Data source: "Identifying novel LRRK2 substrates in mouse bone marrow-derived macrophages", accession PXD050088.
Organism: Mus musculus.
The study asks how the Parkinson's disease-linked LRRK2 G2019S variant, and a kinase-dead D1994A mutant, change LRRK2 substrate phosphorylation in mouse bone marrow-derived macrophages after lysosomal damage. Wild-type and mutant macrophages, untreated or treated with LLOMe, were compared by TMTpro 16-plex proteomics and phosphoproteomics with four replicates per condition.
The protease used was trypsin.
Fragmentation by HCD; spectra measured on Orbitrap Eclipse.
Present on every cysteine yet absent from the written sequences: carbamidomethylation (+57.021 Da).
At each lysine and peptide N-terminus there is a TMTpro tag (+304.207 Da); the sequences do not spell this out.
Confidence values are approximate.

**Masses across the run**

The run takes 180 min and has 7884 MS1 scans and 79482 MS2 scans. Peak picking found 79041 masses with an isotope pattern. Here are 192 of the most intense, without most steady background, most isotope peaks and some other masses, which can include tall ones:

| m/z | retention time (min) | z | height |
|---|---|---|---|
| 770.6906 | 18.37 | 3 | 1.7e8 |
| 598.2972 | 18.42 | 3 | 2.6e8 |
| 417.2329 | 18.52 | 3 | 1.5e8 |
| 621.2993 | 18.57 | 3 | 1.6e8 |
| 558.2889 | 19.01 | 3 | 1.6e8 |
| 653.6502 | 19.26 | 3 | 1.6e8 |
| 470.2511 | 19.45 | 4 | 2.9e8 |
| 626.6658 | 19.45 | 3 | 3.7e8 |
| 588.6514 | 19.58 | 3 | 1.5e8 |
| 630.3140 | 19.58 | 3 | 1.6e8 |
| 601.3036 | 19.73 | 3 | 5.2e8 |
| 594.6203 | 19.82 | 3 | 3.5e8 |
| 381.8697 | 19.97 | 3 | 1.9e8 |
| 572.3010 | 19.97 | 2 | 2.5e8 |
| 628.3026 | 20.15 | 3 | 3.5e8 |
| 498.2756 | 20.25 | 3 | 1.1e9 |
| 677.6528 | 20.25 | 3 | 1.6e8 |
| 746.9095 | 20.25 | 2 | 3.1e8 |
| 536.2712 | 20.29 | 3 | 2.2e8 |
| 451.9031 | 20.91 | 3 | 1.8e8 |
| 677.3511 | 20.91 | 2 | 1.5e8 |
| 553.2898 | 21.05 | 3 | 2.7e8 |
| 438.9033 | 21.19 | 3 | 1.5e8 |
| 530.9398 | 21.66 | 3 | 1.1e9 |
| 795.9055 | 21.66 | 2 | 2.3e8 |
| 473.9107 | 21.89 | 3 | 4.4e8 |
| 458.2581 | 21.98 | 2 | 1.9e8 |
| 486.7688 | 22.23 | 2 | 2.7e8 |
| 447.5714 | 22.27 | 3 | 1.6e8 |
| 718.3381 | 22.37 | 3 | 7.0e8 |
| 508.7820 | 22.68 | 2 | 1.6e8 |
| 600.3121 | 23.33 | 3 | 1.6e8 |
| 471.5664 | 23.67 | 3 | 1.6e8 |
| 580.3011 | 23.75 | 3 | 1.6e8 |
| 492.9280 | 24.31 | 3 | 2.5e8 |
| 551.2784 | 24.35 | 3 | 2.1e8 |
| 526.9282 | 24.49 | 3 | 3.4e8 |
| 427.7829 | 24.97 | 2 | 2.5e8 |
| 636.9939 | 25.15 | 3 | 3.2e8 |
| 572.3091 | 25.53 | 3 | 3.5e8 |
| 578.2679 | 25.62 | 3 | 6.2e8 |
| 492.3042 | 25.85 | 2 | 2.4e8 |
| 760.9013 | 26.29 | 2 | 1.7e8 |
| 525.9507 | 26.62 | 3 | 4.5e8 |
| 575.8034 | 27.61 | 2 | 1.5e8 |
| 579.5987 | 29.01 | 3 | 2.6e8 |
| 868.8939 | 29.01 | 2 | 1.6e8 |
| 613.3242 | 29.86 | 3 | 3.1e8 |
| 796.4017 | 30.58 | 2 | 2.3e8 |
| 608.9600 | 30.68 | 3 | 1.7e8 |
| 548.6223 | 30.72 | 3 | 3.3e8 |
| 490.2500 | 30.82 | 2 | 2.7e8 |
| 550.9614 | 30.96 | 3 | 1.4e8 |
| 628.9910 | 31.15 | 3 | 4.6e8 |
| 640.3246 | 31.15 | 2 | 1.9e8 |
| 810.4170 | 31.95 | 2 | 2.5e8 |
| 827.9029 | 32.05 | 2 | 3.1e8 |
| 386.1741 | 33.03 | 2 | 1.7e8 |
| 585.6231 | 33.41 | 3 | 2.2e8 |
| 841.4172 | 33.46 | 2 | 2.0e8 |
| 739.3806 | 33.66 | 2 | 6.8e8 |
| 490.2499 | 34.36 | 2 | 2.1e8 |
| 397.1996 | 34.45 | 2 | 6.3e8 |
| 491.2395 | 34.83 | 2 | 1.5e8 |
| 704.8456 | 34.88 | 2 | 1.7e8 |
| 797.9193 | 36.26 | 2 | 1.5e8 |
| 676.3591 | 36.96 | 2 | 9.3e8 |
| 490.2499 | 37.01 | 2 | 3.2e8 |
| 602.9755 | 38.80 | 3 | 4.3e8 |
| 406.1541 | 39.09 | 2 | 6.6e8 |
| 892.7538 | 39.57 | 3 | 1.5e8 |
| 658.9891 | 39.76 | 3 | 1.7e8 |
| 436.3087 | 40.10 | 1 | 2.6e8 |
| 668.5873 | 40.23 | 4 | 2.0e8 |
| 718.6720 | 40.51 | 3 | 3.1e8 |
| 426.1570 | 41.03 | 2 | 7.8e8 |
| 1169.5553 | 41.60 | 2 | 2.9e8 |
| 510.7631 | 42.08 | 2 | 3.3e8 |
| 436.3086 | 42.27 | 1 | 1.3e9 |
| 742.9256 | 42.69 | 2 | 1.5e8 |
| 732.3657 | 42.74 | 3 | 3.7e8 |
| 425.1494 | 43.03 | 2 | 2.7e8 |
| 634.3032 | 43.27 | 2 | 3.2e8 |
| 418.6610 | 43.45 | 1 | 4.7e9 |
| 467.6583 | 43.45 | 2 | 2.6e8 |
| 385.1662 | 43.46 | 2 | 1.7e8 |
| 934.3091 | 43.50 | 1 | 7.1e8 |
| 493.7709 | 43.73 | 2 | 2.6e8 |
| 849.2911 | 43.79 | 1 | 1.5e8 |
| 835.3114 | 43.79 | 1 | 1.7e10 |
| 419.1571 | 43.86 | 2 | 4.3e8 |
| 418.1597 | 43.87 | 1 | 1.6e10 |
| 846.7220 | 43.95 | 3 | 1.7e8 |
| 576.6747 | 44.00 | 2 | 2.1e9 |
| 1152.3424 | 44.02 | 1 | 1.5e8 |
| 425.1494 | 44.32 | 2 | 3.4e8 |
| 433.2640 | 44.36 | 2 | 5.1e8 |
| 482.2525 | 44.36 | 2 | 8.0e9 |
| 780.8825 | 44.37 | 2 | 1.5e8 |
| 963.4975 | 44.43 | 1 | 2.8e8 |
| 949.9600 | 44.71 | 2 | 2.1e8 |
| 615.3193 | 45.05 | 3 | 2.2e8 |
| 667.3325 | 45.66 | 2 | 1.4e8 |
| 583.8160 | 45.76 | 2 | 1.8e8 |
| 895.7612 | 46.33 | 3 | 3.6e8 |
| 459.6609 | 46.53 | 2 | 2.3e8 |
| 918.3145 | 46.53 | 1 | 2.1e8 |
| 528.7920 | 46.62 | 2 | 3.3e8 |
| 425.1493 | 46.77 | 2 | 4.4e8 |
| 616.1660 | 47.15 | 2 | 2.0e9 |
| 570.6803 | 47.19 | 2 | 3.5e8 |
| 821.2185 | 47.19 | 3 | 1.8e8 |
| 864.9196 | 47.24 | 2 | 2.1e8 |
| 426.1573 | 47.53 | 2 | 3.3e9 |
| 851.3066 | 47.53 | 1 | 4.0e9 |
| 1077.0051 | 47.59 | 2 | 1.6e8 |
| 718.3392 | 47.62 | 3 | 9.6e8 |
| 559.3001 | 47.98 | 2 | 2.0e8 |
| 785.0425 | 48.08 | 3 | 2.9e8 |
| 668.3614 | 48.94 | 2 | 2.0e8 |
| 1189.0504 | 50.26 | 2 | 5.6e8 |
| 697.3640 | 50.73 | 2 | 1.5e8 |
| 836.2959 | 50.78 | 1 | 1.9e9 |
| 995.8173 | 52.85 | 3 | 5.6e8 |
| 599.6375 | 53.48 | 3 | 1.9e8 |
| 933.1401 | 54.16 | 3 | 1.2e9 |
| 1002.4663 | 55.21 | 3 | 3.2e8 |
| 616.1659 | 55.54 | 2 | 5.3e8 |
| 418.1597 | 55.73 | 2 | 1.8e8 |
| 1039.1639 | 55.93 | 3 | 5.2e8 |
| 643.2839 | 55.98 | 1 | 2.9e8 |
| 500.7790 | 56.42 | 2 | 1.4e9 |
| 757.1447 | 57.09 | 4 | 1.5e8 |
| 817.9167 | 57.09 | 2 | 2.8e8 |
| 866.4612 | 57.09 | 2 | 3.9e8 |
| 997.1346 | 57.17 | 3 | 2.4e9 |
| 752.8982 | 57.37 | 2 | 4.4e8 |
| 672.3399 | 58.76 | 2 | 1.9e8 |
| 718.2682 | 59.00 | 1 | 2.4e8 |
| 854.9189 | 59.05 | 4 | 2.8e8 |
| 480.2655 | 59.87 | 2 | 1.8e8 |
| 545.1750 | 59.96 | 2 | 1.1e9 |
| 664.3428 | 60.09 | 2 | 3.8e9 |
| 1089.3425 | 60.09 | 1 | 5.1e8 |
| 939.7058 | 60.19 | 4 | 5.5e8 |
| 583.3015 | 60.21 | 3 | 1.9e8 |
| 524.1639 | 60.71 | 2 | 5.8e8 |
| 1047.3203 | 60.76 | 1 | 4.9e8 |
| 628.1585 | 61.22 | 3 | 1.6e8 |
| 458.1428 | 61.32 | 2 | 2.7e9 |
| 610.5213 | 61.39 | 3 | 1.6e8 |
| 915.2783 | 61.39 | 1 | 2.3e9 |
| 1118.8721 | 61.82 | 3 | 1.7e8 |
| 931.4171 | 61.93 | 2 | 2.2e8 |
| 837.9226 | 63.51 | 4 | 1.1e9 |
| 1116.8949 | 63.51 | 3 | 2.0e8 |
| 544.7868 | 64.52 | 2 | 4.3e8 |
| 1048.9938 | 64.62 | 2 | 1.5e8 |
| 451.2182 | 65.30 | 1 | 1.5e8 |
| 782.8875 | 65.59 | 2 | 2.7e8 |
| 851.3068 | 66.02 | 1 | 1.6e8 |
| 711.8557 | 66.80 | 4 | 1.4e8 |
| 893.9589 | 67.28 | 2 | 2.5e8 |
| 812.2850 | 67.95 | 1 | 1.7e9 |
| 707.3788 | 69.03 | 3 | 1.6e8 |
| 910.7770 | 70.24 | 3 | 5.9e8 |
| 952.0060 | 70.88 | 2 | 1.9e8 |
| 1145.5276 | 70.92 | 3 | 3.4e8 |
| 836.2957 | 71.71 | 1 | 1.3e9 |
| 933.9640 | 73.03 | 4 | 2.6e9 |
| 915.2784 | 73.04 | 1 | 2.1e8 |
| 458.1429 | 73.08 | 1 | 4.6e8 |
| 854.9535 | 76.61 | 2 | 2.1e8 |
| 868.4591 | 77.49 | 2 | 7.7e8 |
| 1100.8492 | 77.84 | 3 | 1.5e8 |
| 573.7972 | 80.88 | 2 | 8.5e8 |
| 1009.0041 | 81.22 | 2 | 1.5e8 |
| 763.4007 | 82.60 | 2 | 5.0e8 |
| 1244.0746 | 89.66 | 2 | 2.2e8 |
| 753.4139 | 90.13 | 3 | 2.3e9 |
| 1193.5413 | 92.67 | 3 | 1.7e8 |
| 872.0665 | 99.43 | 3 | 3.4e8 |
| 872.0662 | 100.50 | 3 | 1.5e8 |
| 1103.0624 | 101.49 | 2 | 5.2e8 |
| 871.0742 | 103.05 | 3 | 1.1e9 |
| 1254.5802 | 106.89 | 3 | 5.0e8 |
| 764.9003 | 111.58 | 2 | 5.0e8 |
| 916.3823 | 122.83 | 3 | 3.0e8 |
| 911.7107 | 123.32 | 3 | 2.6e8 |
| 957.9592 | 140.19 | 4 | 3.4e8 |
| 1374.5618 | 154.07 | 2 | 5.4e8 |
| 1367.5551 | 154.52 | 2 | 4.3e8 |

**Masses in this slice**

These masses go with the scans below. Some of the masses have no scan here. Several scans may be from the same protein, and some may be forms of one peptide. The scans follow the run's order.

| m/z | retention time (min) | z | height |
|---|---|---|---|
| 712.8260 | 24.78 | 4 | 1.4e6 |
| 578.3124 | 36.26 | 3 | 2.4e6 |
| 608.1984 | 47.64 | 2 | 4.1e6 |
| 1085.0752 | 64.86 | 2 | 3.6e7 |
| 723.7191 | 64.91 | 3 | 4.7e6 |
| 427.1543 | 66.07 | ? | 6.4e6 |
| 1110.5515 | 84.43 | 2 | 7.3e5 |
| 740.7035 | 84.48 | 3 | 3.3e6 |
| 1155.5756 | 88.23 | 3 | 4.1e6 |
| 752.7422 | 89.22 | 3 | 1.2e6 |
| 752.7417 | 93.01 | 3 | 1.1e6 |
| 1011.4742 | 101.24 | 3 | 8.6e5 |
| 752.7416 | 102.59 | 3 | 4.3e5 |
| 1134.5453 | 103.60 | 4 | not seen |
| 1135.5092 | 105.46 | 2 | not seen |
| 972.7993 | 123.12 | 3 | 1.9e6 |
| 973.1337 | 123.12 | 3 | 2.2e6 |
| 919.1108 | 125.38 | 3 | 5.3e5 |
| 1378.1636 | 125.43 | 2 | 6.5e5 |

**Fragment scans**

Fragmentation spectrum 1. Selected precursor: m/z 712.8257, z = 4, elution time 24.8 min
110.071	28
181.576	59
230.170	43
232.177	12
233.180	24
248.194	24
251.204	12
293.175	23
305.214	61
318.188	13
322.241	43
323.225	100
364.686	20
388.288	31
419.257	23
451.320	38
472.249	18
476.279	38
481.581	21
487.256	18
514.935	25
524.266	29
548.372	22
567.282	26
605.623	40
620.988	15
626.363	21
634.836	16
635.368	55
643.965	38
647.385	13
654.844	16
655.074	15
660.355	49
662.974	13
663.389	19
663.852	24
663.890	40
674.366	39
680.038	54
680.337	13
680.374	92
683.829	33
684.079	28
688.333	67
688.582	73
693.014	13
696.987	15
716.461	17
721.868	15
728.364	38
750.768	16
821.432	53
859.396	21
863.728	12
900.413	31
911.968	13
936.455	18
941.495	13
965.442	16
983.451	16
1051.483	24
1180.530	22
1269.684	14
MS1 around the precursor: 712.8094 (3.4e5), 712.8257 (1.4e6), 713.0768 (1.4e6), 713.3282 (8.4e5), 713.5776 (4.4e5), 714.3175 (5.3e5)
What each peak is: none made
Potential peptides: none found

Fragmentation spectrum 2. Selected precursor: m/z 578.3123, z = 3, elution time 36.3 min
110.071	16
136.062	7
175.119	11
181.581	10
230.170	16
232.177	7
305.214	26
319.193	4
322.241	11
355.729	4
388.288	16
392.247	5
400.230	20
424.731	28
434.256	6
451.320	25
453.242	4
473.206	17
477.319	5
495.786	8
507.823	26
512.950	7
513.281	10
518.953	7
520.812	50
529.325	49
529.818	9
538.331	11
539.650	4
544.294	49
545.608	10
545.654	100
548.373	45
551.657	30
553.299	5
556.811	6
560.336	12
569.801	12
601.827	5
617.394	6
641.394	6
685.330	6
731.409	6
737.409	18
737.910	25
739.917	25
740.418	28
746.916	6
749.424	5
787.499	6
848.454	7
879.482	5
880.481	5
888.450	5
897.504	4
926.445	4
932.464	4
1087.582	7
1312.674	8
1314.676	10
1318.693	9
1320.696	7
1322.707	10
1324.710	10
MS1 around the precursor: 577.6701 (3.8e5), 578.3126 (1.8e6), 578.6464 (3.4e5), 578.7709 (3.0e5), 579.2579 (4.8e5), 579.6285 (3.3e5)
What each peak is: 451.320 is y1 +K, 548.373 is y2 +P, 392.247 is b1 +S, 848.454 is b5, 424.731 is b5(2+), 453.242 is b6(2+) +G, 617.394 is y3-H3PO4, 787.499 is y5-H3PO4, 888.450 is b6-NH3, 1087.582 is b8-H3PO4, 544.294 is b8-H3PO4(2+), 545.654 is parent-H3PO4(3+), 305.214 is intact tag
Potential peptides:
1. SGRQDGLS(+79.97)PK: high, 99%
Protein: SH3 and PX domain-containing protein 2B (Sh3pxd2b, A2AAY5)

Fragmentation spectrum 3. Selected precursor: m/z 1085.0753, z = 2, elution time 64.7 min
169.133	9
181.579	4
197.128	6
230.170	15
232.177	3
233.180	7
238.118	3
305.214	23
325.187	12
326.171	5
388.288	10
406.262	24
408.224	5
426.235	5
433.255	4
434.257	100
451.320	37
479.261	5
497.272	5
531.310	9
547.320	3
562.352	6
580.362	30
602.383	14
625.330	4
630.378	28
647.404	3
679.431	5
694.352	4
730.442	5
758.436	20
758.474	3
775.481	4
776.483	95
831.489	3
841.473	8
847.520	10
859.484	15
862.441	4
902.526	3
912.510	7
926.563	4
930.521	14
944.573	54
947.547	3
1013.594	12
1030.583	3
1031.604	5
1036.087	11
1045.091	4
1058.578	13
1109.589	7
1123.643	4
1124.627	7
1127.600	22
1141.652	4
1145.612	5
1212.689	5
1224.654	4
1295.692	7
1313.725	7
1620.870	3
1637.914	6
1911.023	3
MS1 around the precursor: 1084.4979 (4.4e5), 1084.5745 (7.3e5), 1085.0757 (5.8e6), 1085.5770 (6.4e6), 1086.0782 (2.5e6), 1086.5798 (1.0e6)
What each peak is: 451.320 is y1 +K, 580.362 is y2 +E, 679.431 is y3 +V, 776.483 is y4 +P, 847.520 is y5 +A, 944.573 is y6 +P, 434.257 is b1 +E, 531.310 is b2 +P, 630.378 is b3 +V, 758.436 is b4 +Q, 859.484 is b5 +T, 930.521 is b6 +A, 1058.578 is b7 +Q, 562.352 is y2-H2O, 758.474 is y4-H2O, 926.563 is y6-H2O, 1013.594 is y7-H3PO4, 1141.652 is y8-H3PO4, 1212.689 is y9-H3PO4, 1637.914 is y13-H3PO4, 841.473 is b5-H2O, 912.510 is b6-H2O, 1127.600 is b8-H3PO4, 1224.654 is b9-H3PO4, 1295.692 is b10-H3PO4, 406.262 is a1, 602.383 is a3, 730.442 is a4, 831.489 is a5, 902.526 is a6, 1030.583 is a7, 1036.087 is parent-H3PO4(2+), 169.133 is int PV-CO, 197.128 is int PV, 325.187 is int PVQ, 326.171 is int PVE, 426.235 is int PVQT, 497.272 is int PVQTA, 625.330 is int PVQTAQ, 305.214 is intact tag
Potential peptides:
1. EPVQTAQS(+79.97)PAPVEK: high, 99%
Protein: SR-related and CTD-associated factor 8 (Scaf8, Q6DID3)

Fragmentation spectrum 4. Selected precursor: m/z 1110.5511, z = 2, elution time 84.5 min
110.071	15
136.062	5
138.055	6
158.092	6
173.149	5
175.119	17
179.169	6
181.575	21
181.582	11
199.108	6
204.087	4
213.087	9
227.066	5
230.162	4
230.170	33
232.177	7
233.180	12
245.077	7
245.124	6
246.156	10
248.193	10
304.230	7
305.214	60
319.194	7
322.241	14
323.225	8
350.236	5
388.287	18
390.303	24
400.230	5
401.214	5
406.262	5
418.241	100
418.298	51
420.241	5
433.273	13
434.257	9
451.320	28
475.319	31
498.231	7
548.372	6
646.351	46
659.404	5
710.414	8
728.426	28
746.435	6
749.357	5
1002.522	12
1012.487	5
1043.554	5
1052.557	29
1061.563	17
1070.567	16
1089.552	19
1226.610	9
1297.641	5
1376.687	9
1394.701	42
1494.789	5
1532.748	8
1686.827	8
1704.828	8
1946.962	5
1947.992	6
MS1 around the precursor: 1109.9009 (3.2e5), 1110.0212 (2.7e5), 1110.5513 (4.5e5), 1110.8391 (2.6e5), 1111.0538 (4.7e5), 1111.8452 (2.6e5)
What each peak is: 175.119 is y1 +R, 418.241 is y4 +GVS, 646.351 is y6 +LD, 1002.522 is y10, 1089.552 is y11 +S, 1226.610 is y12 +H, 1297.641 is y13 +A, 1394.701 is y14 +P, 418.298 is b1 +L, 475.319 is b2 +G, 659.404 is b4 +PS, 158.092 is y1-NH3, 245.124 is y2-NH3, 400.230 is y4-H2O, 401.214 is y4-NH3, 1376.687 is y14-H2O, 1704.828 is y18-H3PO4, 728.426 is b5-H3PO4, 1947.992 is b18-H3PO4, 390.303 is a1, 1061.563 is parent-H3PO4(2+), 110.071 is imm. H, 305.214 is intact tag
Potential peptides:
1. LGPSS(+79.97)PAHSGALDLDGVSR: high, 99%
Protein: SH3 and PX domain-containing protein 2B (Sh3pxd2b, A2AAY5)

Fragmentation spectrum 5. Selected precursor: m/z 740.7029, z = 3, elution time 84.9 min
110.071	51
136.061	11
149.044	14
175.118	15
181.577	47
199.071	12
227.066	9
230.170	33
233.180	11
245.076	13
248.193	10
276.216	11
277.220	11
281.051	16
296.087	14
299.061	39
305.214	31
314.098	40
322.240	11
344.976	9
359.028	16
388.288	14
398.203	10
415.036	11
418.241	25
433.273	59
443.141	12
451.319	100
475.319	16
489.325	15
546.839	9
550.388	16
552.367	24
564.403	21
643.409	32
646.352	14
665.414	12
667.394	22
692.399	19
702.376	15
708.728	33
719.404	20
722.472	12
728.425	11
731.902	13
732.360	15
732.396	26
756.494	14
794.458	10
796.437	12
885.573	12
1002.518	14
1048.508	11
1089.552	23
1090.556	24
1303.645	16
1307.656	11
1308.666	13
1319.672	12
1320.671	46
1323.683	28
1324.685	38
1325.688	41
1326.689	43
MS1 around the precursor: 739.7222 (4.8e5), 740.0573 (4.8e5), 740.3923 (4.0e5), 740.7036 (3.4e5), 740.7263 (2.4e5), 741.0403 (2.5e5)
Same neutral mass as scan 4, at another charge and at about the same time. Shared peaks include that scan's b2, y1, y4, y6, y10 and y11.
What each peak is: 175.118 is y1 +R, 418.241 is y4 +GVS, 646.352 is y6 +LD, 1002.518 is y10, 1089.552 is y11 +S, 475.319 is b2 +LG, 732.360 is y15-H3PO4(2+), 728.425 is b5-H3PO4, 110.071 is imm. H, 305.214 is intact tag, 1090.556 is y11 M+1
Potential peptides:
1. LGPSS(+79.97)PAHSGALDLDGVSR: medium, 80%
2. LGPS(+79.97)SPAHSGALDLDGVSR: very low, 10%
Protein: SH3 and PX domain-containing protein 2B (Sh3pxd2b, A2AAY5)

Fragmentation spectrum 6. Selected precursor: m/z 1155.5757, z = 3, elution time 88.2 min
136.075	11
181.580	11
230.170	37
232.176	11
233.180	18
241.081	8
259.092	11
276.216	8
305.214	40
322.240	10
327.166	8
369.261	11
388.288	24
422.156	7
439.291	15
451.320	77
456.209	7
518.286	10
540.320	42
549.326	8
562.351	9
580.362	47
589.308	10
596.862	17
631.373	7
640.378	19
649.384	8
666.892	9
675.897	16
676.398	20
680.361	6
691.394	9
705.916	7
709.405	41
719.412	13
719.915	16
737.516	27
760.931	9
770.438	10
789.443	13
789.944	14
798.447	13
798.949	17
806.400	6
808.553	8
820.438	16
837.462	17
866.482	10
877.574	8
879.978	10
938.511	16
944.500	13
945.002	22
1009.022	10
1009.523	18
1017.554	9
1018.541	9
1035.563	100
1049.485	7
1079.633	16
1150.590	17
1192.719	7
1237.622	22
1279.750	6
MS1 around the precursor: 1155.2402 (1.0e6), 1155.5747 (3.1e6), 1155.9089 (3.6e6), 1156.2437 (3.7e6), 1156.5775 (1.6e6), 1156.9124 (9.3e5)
What each peak is: 451.320 is y1 +K, 580.362 is y2 +E, 709.405 is y3 +E, 837.462 is y4 +Q, 938.511 is y5 +T, 1035.563 is y6 +P, 518.286 is y6(2+), 1150.590 is y7 +D, 1237.622 is y8 +S, 737.516 is b1 +K, 369.261 is b1(2+), 808.553 is b2 +A, 589.308 is b5(2+) +S(+79.97)SD, 562.351 is y2-H2O, 691.394 is y3-H2O, 820.438 is y4-NH3, 1017.554 is y6-H2O, 1018.541 is y6-NH3, 877.574 is b3-H3PO4, 439.291 is b3-H3PO4(2+), 1079.633 is b5-H3PO4, 540.320 is b5-H3PO4(2+), 1192.719 is b6-H3PO4, 596.862 is b6-H3PO4(2+), 1279.750 is b7-H3PO4, 640.378 is b7-H3PO4(2+), 680.361 is b7-H2O(2+), 675.897 is b8-H3PO4(2+), 719.412 is b9-H3PO4(2+), 798.447 is b11-H3PO4(2+), 879.978 is b12-H3PO4(2+), 944.500 is b13-H3PO4(2+), 1009.022 is b14-H3PO4(2+), 241.081 is int EE-H2O, 259.092 is int EE, 327.166 is int PTQ, 422.156 is int YEE, 456.209 is int PTQE, 136.075 is imm. Y, 305.214 is intact tag, 676.398 is b8-H3PO4(2+) M+1, 719.915 is b9-H3PO4(2+) M+1, 798.949 is b11-H3PO4(2+) M+1, 945.002 is b13-H3PO4(2+) M+1, 1009.523 is b14-H3PO4(2+) M+1
Potential peptides:
1. KAS(+79.97)SDLSASTGYEEISDPTQEEK: fairly high, 95%
Protein: SH3 and PX domain-containing protein 2B (Sh3pxd2b, A2AAY5)

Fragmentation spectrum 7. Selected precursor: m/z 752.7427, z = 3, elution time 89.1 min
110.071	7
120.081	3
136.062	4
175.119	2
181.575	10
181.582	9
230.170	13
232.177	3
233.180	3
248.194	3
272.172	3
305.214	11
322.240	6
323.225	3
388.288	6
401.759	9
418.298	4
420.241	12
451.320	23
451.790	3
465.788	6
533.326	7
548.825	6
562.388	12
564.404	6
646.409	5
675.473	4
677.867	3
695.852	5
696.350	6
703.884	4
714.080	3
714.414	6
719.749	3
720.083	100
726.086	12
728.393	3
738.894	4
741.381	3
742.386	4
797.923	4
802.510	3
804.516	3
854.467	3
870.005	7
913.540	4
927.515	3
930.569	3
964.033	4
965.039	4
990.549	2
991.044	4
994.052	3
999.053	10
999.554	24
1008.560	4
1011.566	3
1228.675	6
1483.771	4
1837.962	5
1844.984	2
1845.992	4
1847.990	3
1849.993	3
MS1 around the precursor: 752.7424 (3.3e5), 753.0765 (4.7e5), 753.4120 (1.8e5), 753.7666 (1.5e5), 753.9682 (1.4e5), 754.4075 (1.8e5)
What each peak is: 451.320 is y1 +K, 564.404 is y2 +I, 420.241 is b1 +D, 533.326 is b2 +I, 305.214 is intact tag
Potential peptides:
1. DIEQLQMDNVMAIK: medium, 65%
Protein: HMG box transcription factor BBX (Bbx, Q8VBW5), if the peptide is right

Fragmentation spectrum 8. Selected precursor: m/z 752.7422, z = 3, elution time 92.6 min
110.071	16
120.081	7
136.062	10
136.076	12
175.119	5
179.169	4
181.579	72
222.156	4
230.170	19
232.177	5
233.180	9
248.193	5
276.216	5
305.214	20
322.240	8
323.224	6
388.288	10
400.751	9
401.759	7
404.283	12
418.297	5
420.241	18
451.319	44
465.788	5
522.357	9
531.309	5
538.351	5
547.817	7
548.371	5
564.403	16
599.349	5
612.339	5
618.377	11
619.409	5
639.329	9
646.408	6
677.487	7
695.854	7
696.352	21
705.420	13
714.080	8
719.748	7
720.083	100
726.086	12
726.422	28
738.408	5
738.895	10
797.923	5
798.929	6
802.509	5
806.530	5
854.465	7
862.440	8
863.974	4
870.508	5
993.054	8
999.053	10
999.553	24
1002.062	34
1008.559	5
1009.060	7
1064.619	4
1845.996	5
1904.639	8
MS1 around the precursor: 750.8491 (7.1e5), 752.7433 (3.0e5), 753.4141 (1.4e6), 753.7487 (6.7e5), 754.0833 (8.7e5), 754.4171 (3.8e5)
What each peak is: 451.319 is y1 +K, 564.403 is y2 +I, 547.817 is y7(2+), 797.923 is y11(2+), 862.440 is y12(2+) +E, 420.241 is b1 +D, 305.214 is intact tag
Potential peptides:
1. DIEQLQMDNVMAIK: low, 55%
Protein: HMG box transcription factor BBX (Bbx, Q8VBW5), if the peptide is right

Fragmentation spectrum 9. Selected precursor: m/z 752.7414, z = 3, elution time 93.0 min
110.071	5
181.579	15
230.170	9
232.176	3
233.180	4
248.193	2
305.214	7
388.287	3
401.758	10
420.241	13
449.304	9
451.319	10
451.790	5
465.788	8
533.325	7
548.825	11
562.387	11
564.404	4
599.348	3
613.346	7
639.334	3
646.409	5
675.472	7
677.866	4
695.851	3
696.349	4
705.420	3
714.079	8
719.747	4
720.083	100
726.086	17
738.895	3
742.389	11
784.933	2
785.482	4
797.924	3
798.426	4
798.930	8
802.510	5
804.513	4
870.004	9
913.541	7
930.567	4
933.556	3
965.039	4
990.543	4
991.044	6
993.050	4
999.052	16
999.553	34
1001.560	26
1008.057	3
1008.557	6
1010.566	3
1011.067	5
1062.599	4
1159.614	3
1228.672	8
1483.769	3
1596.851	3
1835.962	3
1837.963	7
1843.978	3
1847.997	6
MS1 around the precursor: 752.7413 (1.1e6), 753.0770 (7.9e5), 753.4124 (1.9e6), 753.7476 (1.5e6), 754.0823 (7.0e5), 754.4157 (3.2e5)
What each peak is: 451.319 is y1 +K, 564.404 is y2 +I, 420.241 is b1 +D, 533.325 is b2 +I, 305.214 is intact tag
Potential peptides:
1. DIEQLQMDNVMAIK: low, 55%
Protein: HMG box transcription factor BBX (Bbx, Q8VBW5), if the peptide is right

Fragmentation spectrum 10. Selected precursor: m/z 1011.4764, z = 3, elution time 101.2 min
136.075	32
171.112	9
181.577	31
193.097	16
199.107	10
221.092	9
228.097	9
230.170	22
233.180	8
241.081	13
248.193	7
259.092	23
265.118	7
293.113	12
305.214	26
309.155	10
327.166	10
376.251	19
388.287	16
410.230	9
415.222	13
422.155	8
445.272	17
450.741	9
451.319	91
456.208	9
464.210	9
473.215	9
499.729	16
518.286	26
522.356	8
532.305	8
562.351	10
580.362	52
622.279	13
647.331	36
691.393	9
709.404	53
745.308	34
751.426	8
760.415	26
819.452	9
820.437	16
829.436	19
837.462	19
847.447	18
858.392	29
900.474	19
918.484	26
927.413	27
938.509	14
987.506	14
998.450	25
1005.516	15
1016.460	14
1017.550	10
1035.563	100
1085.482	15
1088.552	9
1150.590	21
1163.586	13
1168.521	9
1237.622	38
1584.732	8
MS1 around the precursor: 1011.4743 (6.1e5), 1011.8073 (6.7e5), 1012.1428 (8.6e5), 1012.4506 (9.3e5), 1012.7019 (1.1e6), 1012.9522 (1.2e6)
Against scan 6, this peptide measures about 432.30 Da lighter. The peaks in common include that scan's y2, y3, y4, y5, y6, y6(2+), y7 and y8. Moved by the same mass: scan 6's b2 to 376.251 (b1 here).
What each peak is: 451.319 is y1 +K, 580.362 is y2 +E, 709.404 is y3 +E, 837.462 is y4 +Q, 938.509 is y5 +T, 1035.563 is y6 +P, 518.286 is y6(2+), 1150.590 is y7 +D, 1237.622 is y8 +S, 376.251 is b1 +A, 745.308 is b4 +S(+79.97)SD, 858.392 is b5 +L, 1016.460 is b7 +SA, 562.351 is y2-H2O, 691.393 is y3-H2O, 819.452 is y4-H2O, 820.437 is y4-NH3, 410.230 is y4-H2O(2+), 1017.550 is y6-H2O, 445.272 is b2-H3PO4, 532.305 is b3-H3PO4, 647.331 is b4-H3PO4, 760.415 is b5-H3PO4, 847.447 is b6-H3PO4, 927.413 is b6-H2O, 918.484 is b7-H3PO4, 998.450 is b7-H2O, 1005.516 is b8-H3PO4, 1085.482 is b8-H2O, 1163.586 is b10-H3PO4, 1584.732 is b13-H3PO4, 171.112 is int PT-CO, 193.097 is int GY-CO, 199.107 is int PT, 221.092 is int GY, 241.081 is int EE-H2O, 259.092 is int EE, 265.118 is int YE-CO, 293.113 is int YE, 309.155 is int PTQ-H2O, 327.166 is int PTQ, 422.155 is int YEE, 456.208 is int PTQE, 136.075 is imm. Y, 305.214 is intact tag
Potential peptides:
1. AS(+79.97)SDLSASTGYEEISDPTQEEK: medium, 70%
2. ASS(+79.97)DLSASTGYEEISDPTQEEK: very low, 25%
Protein: SH3 and PX domain-containing protein 2B (Sh3pxd2b, A2AAY5)

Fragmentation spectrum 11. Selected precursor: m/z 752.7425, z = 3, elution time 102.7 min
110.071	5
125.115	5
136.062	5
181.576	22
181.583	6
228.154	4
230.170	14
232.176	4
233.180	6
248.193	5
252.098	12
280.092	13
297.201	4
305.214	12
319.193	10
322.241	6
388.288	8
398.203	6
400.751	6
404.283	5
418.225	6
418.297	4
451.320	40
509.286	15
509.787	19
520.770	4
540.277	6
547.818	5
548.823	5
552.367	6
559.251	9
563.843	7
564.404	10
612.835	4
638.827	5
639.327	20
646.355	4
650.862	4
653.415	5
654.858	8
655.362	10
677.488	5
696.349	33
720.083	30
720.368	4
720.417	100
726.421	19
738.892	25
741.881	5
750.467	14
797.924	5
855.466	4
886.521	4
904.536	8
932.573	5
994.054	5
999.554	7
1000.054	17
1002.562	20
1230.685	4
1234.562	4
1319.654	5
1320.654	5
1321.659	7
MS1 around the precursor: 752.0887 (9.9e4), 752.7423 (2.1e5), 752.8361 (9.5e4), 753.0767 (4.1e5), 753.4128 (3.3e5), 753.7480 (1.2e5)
What each peak is: 451.320 is y1 +K, 564.404 is y2 +I, 547.818 is y7(2+), 797.924 is y11(2+), 305.214 is intact tag
Potential peptides:
1. DIEQLQMDNVMAIK: very low, 30%
Protein: HMG box transcription factor BBX (Bbx, Q8VBW5), if the peptide is right

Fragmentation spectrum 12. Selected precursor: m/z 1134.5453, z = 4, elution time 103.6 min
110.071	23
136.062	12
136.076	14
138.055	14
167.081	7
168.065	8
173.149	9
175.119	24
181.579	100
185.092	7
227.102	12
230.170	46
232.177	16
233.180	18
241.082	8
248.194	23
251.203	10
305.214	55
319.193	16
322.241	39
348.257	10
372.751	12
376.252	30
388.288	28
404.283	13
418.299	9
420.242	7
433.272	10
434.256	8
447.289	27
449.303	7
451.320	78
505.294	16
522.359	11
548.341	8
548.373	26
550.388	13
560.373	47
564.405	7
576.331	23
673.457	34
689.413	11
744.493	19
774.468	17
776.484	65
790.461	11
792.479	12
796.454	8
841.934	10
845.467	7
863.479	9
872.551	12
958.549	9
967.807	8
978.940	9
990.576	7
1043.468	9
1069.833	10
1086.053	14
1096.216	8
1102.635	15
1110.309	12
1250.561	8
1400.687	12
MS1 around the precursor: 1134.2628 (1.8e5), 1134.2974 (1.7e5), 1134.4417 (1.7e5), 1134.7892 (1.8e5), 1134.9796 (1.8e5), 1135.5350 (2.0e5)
What each peak is: 175.119 is y1 +R, 1250.561 is y13, 376.252 is b1 +A, 447.289 is b2 +A, 560.373 is b3 +L, 673.457 is b4 +L, 744.493 is b5 +A, 872.551 is b6 +Q, 348.257 is a1, 136.076 is imm. Y, 305.214 is intact tag
Potential peptides:
1. AALLAQY(+79.97)ADVTDEEDEADKKDDAGASTANVSSDR at M+1: medium, 70%
2. AALLAQY(+79.97)ADVTDEEDEADKKDDAGASTAN(+0.98)VSSDR: very low, 15%
Protein: Coiled-coil domain-containing protein 43 (Ccdc43, Q9CR29)

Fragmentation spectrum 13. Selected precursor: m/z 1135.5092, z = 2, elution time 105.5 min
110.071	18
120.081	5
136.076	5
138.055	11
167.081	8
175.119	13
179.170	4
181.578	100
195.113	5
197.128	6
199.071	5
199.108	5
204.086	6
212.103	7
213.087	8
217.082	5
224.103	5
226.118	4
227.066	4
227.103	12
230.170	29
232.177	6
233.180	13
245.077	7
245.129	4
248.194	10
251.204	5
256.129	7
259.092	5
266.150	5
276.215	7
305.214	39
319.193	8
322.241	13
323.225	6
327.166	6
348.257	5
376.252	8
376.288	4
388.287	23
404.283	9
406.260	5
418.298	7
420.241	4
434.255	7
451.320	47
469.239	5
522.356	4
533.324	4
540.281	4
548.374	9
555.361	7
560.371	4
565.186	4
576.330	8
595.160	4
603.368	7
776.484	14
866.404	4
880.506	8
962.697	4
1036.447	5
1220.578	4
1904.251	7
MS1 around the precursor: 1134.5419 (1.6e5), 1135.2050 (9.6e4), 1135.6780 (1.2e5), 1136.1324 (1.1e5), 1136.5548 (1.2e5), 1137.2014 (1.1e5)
What each peak is: none made
Potential peptides: no confident match

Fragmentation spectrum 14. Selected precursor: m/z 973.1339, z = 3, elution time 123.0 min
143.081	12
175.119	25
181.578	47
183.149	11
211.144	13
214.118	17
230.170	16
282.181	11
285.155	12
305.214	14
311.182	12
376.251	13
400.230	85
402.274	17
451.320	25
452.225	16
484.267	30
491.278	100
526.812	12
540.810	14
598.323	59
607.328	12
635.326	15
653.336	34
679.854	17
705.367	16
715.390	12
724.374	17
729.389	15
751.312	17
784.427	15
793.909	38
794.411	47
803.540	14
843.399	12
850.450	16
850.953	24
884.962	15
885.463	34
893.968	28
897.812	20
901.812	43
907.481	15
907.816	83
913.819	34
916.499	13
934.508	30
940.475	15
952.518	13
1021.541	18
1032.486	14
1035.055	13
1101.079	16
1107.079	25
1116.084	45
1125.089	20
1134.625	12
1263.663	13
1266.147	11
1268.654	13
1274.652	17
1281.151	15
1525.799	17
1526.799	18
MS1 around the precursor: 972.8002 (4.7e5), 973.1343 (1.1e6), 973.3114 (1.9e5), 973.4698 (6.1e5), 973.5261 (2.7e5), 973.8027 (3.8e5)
What each peak is: 175.119 is y1 +R, 400.230 is y3 +PQ, 751.312 is y6 +PSS(+79.97), 1032.486 is y9 +PLA, 376.251 is b1 +A, 491.278 is b2 +D, 653.336 is y6-H3PO4, 724.374 is y7-H3PO4, 934.508 is y9-H3PO4, 1021.541 is y10-H3PO4, 1134.625 is y11-H3PO4, 1263.663 is y12-H3PO4, 1525.799 is y14-H3PO4, 784.427 is b5-NH3, 484.267 is b7-H3PO4(2+), 540.810 is b8-H3PO4(2+), 598.323 is b9-H3PO4(2+), 679.854 is b10-H3PO4(2+), 729.389 is b11-H3PO4(2+), 793.909 is b12-H3PO4(2+), 850.450 is b13-H3PO4(2+), 893.968 is b14-H3PO4(2+), 183.149 is int PL-CO, 211.144 is int PL, 282.181 is int PLA, 311.182 is int GPR, 305.214 is intact tag, 794.411 is b12-H3PO4(2+) M+1, 850.953 is b13-H3PO4(2+) M+1, 1526.799 is y14-H3PO4 M+1
Potential peptides:
1. ADGPRPS(+79.97)LDYVELSPLAPSS(+79.97)PQR at M+1: fairly high, 95%
Protein: TRIO and F-actin-binding protein (Triobp, Q99KW3)

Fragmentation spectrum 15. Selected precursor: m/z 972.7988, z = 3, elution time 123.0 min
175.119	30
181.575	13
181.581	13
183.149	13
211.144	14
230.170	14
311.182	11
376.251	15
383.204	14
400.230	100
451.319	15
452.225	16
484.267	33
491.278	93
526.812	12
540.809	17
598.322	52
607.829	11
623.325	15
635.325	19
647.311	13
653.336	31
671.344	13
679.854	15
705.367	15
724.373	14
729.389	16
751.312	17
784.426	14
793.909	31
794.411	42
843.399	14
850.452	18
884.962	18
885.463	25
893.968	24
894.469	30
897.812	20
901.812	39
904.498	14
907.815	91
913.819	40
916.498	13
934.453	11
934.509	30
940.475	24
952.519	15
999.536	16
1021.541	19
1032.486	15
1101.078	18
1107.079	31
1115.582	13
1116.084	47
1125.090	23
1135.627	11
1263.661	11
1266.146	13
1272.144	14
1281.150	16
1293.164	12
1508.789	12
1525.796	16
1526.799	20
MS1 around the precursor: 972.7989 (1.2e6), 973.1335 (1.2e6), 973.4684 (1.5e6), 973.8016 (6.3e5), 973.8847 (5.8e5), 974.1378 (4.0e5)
What each peak is: 175.119 is y1 +R, 400.230 is y3 +PQ, 751.312 is y6 +PSS(+79.97), 1032.486 is y9 +PLA, 376.251 is b1 +A, 491.278 is b2 +D, 647.311 is b9(2+), 383.204 is y3-NH3, 653.336 is y6-H3PO4, 724.373 is y7-H3PO4, 934.509 is y9-H3PO4, 1021.541 is y10-H3PO4, 1263.661 is y12-H3PO4, 1525.796 is y14-H3PO4, 784.426 is b5-NH3, 484.267 is b7-H3PO4(2+), 540.809 is b8-H3PO4(2+), 598.322 is b9-H3PO4(2+), 679.854 is b10-H3PO4(2+), 729.389 is b11-H3PO4(2+), 793.909 is b12-H3PO4(2+), 850.452 is b13-H3PO4(2+), 893.968 is b14-H3PO4(2+), 183.149 is int PL-CO, 211.144 is int PL, 311.182 is int GPR, 794.411 is b12-H3PO4(2+) M+1, 894.469 is b14-H3PO4(2+) M+1, 1526.799 is y14-H3PO4 M+1
Potential peptides:
1. ADGPRPS(+79.97)LDYVELSPLAPSS(+79.97)PQR: fairly high, 95%
Protein: TRIO and F-actin-binding protein (Triobp, Q99KW3)

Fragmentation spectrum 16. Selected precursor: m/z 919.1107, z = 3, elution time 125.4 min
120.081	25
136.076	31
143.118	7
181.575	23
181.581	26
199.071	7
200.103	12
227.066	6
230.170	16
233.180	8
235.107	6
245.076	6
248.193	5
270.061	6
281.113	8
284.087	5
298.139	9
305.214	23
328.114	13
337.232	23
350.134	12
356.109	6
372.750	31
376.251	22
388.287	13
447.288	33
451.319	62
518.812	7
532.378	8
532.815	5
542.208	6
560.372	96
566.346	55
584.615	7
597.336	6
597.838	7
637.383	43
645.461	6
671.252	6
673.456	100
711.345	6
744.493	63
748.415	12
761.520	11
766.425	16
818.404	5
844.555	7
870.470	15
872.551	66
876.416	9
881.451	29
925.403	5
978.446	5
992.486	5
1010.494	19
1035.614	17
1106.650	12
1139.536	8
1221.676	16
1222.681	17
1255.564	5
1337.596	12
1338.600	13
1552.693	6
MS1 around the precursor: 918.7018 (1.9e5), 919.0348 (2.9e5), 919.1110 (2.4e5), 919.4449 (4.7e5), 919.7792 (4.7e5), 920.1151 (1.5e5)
What each peak is: 451.319 is y1 +K, 566.346 is y2 +D, 637.383 is y3 +A, 766.425 is y4 +E, 881.451 is y5 +D, 1010.494 is y6 +E, 1139.536 is y7 +E, 376.251 is b1 +A, 447.288 is b2 +A, 560.372 is b3 +L, 673.456 is b4 +L, 744.493 is b5 +A, 872.551 is b6 +Q, 1035.614 is b7 +Y, 1106.650 is b8 +A, 1221.676 is b9 +D, 748.415 is y4-H2O, 992.486 is y6-H2O, 1337.596 is y9-H3PO4, 532.378 is a3, 645.461 is a4, 844.555 is a6, 200.103 is int AQ, 227.066 is int DE-H2O, 235.107 is int YA, 245.076 is int DE, 350.134 is int YAD, 136.076 is imm. Y, 305.214 is intact tag, 1222.681 is b9 M+1, 1338.600 is y9-H3PO4 M+1
Potential peptides:
1. AALLAQYADVT(+79.97)DEEDEADK: high, 99%
Protein: Coiled-coil domain-containing protein 43 (Ccdc43, Q9CR29)

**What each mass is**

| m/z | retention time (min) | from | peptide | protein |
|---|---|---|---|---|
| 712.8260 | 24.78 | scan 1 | unknown | - |
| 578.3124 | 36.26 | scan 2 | SGRQDGLS(+79.97)PK | Sh3pxd2b |
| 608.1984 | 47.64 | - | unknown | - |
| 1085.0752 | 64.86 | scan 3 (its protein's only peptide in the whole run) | EPVQTAQS(+79.97)PAPVEK | Scaf8 (rests on one peptide) |
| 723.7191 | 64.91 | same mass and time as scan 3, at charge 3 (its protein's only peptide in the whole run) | EPVQTAQS(+79.97)PAPVEK | Scaf8 (rests on one peptide) |
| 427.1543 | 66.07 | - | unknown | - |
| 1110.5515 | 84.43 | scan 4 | LGPSS(+79.97)PAHSGALDLDGVSR | Sh3pxd2b |
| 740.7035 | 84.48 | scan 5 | LGPSS(+79.97)PAHSGALDLDGVSR (site uncertain) | Sh3pxd2b |
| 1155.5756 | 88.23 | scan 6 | KAS(+79.97)SDLSASTGYEEISDPTQEEK | Sh3pxd2b |
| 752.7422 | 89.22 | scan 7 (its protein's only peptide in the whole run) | DIEQLQMDNVMAIK (uncertain) | Bbx, if the peptide is right (rests on one peptide) |
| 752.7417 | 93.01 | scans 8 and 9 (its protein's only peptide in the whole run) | DIEQLQMDNVMAIK (uncertain) | Bbx, if the peptide is right (rests on one peptide) |
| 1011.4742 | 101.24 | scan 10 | AS(+79.97)SDLSASTGYEEISDPTQEEK (site uncertain) | Sh3pxd2b |
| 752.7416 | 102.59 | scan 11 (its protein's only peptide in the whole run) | DIEQLQMDNVMAIK (only a guess) | Bbx, if the peptide is right (rests on one peptide) |
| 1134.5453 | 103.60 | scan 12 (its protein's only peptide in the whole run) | AALLAQY(+79.97)ADVTDEEDEADKKDDAGASTANVSSDR at M+1 (uncertain) | Ccdc43 (rests on one peptide) |
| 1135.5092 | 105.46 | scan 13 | unknown | - |
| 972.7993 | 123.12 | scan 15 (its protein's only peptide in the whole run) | ADGPRPS(+79.97)LDYVELSPLAPSS(+79.97)PQR | Triobp (rests on one peptide) |
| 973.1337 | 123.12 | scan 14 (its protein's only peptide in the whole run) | ADGPRPS(+79.97)LDYVELSPLAPSS(+79.97)PQR at M+1 | Triobp (rests on one peptide) |
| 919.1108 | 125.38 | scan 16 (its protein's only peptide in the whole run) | AALLAQYADVT(+79.97)DEEDEADK | Ccdc43 (rests on one peptide) |
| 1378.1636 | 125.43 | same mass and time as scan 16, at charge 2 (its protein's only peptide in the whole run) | AALLAQYADVT(+79.97)DEEDEADK | Ccdc43 (rests on one peptide) |

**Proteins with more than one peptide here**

- Scans 2, 4, 5, 6 and 10: 4 peptides of SH3 and PX domain-containing protein 2B (Sh3pxd2b, A2AAY5). These scans cover residues 287-305, 497-519 and 710-719 of its 908 residues.
- Scans 12 and 16: 2 peptides of Coiled-coil domain-containing protein 43 (Ccdc43, Q9CR29). These scans cover residues 127-160 of its 222 residues.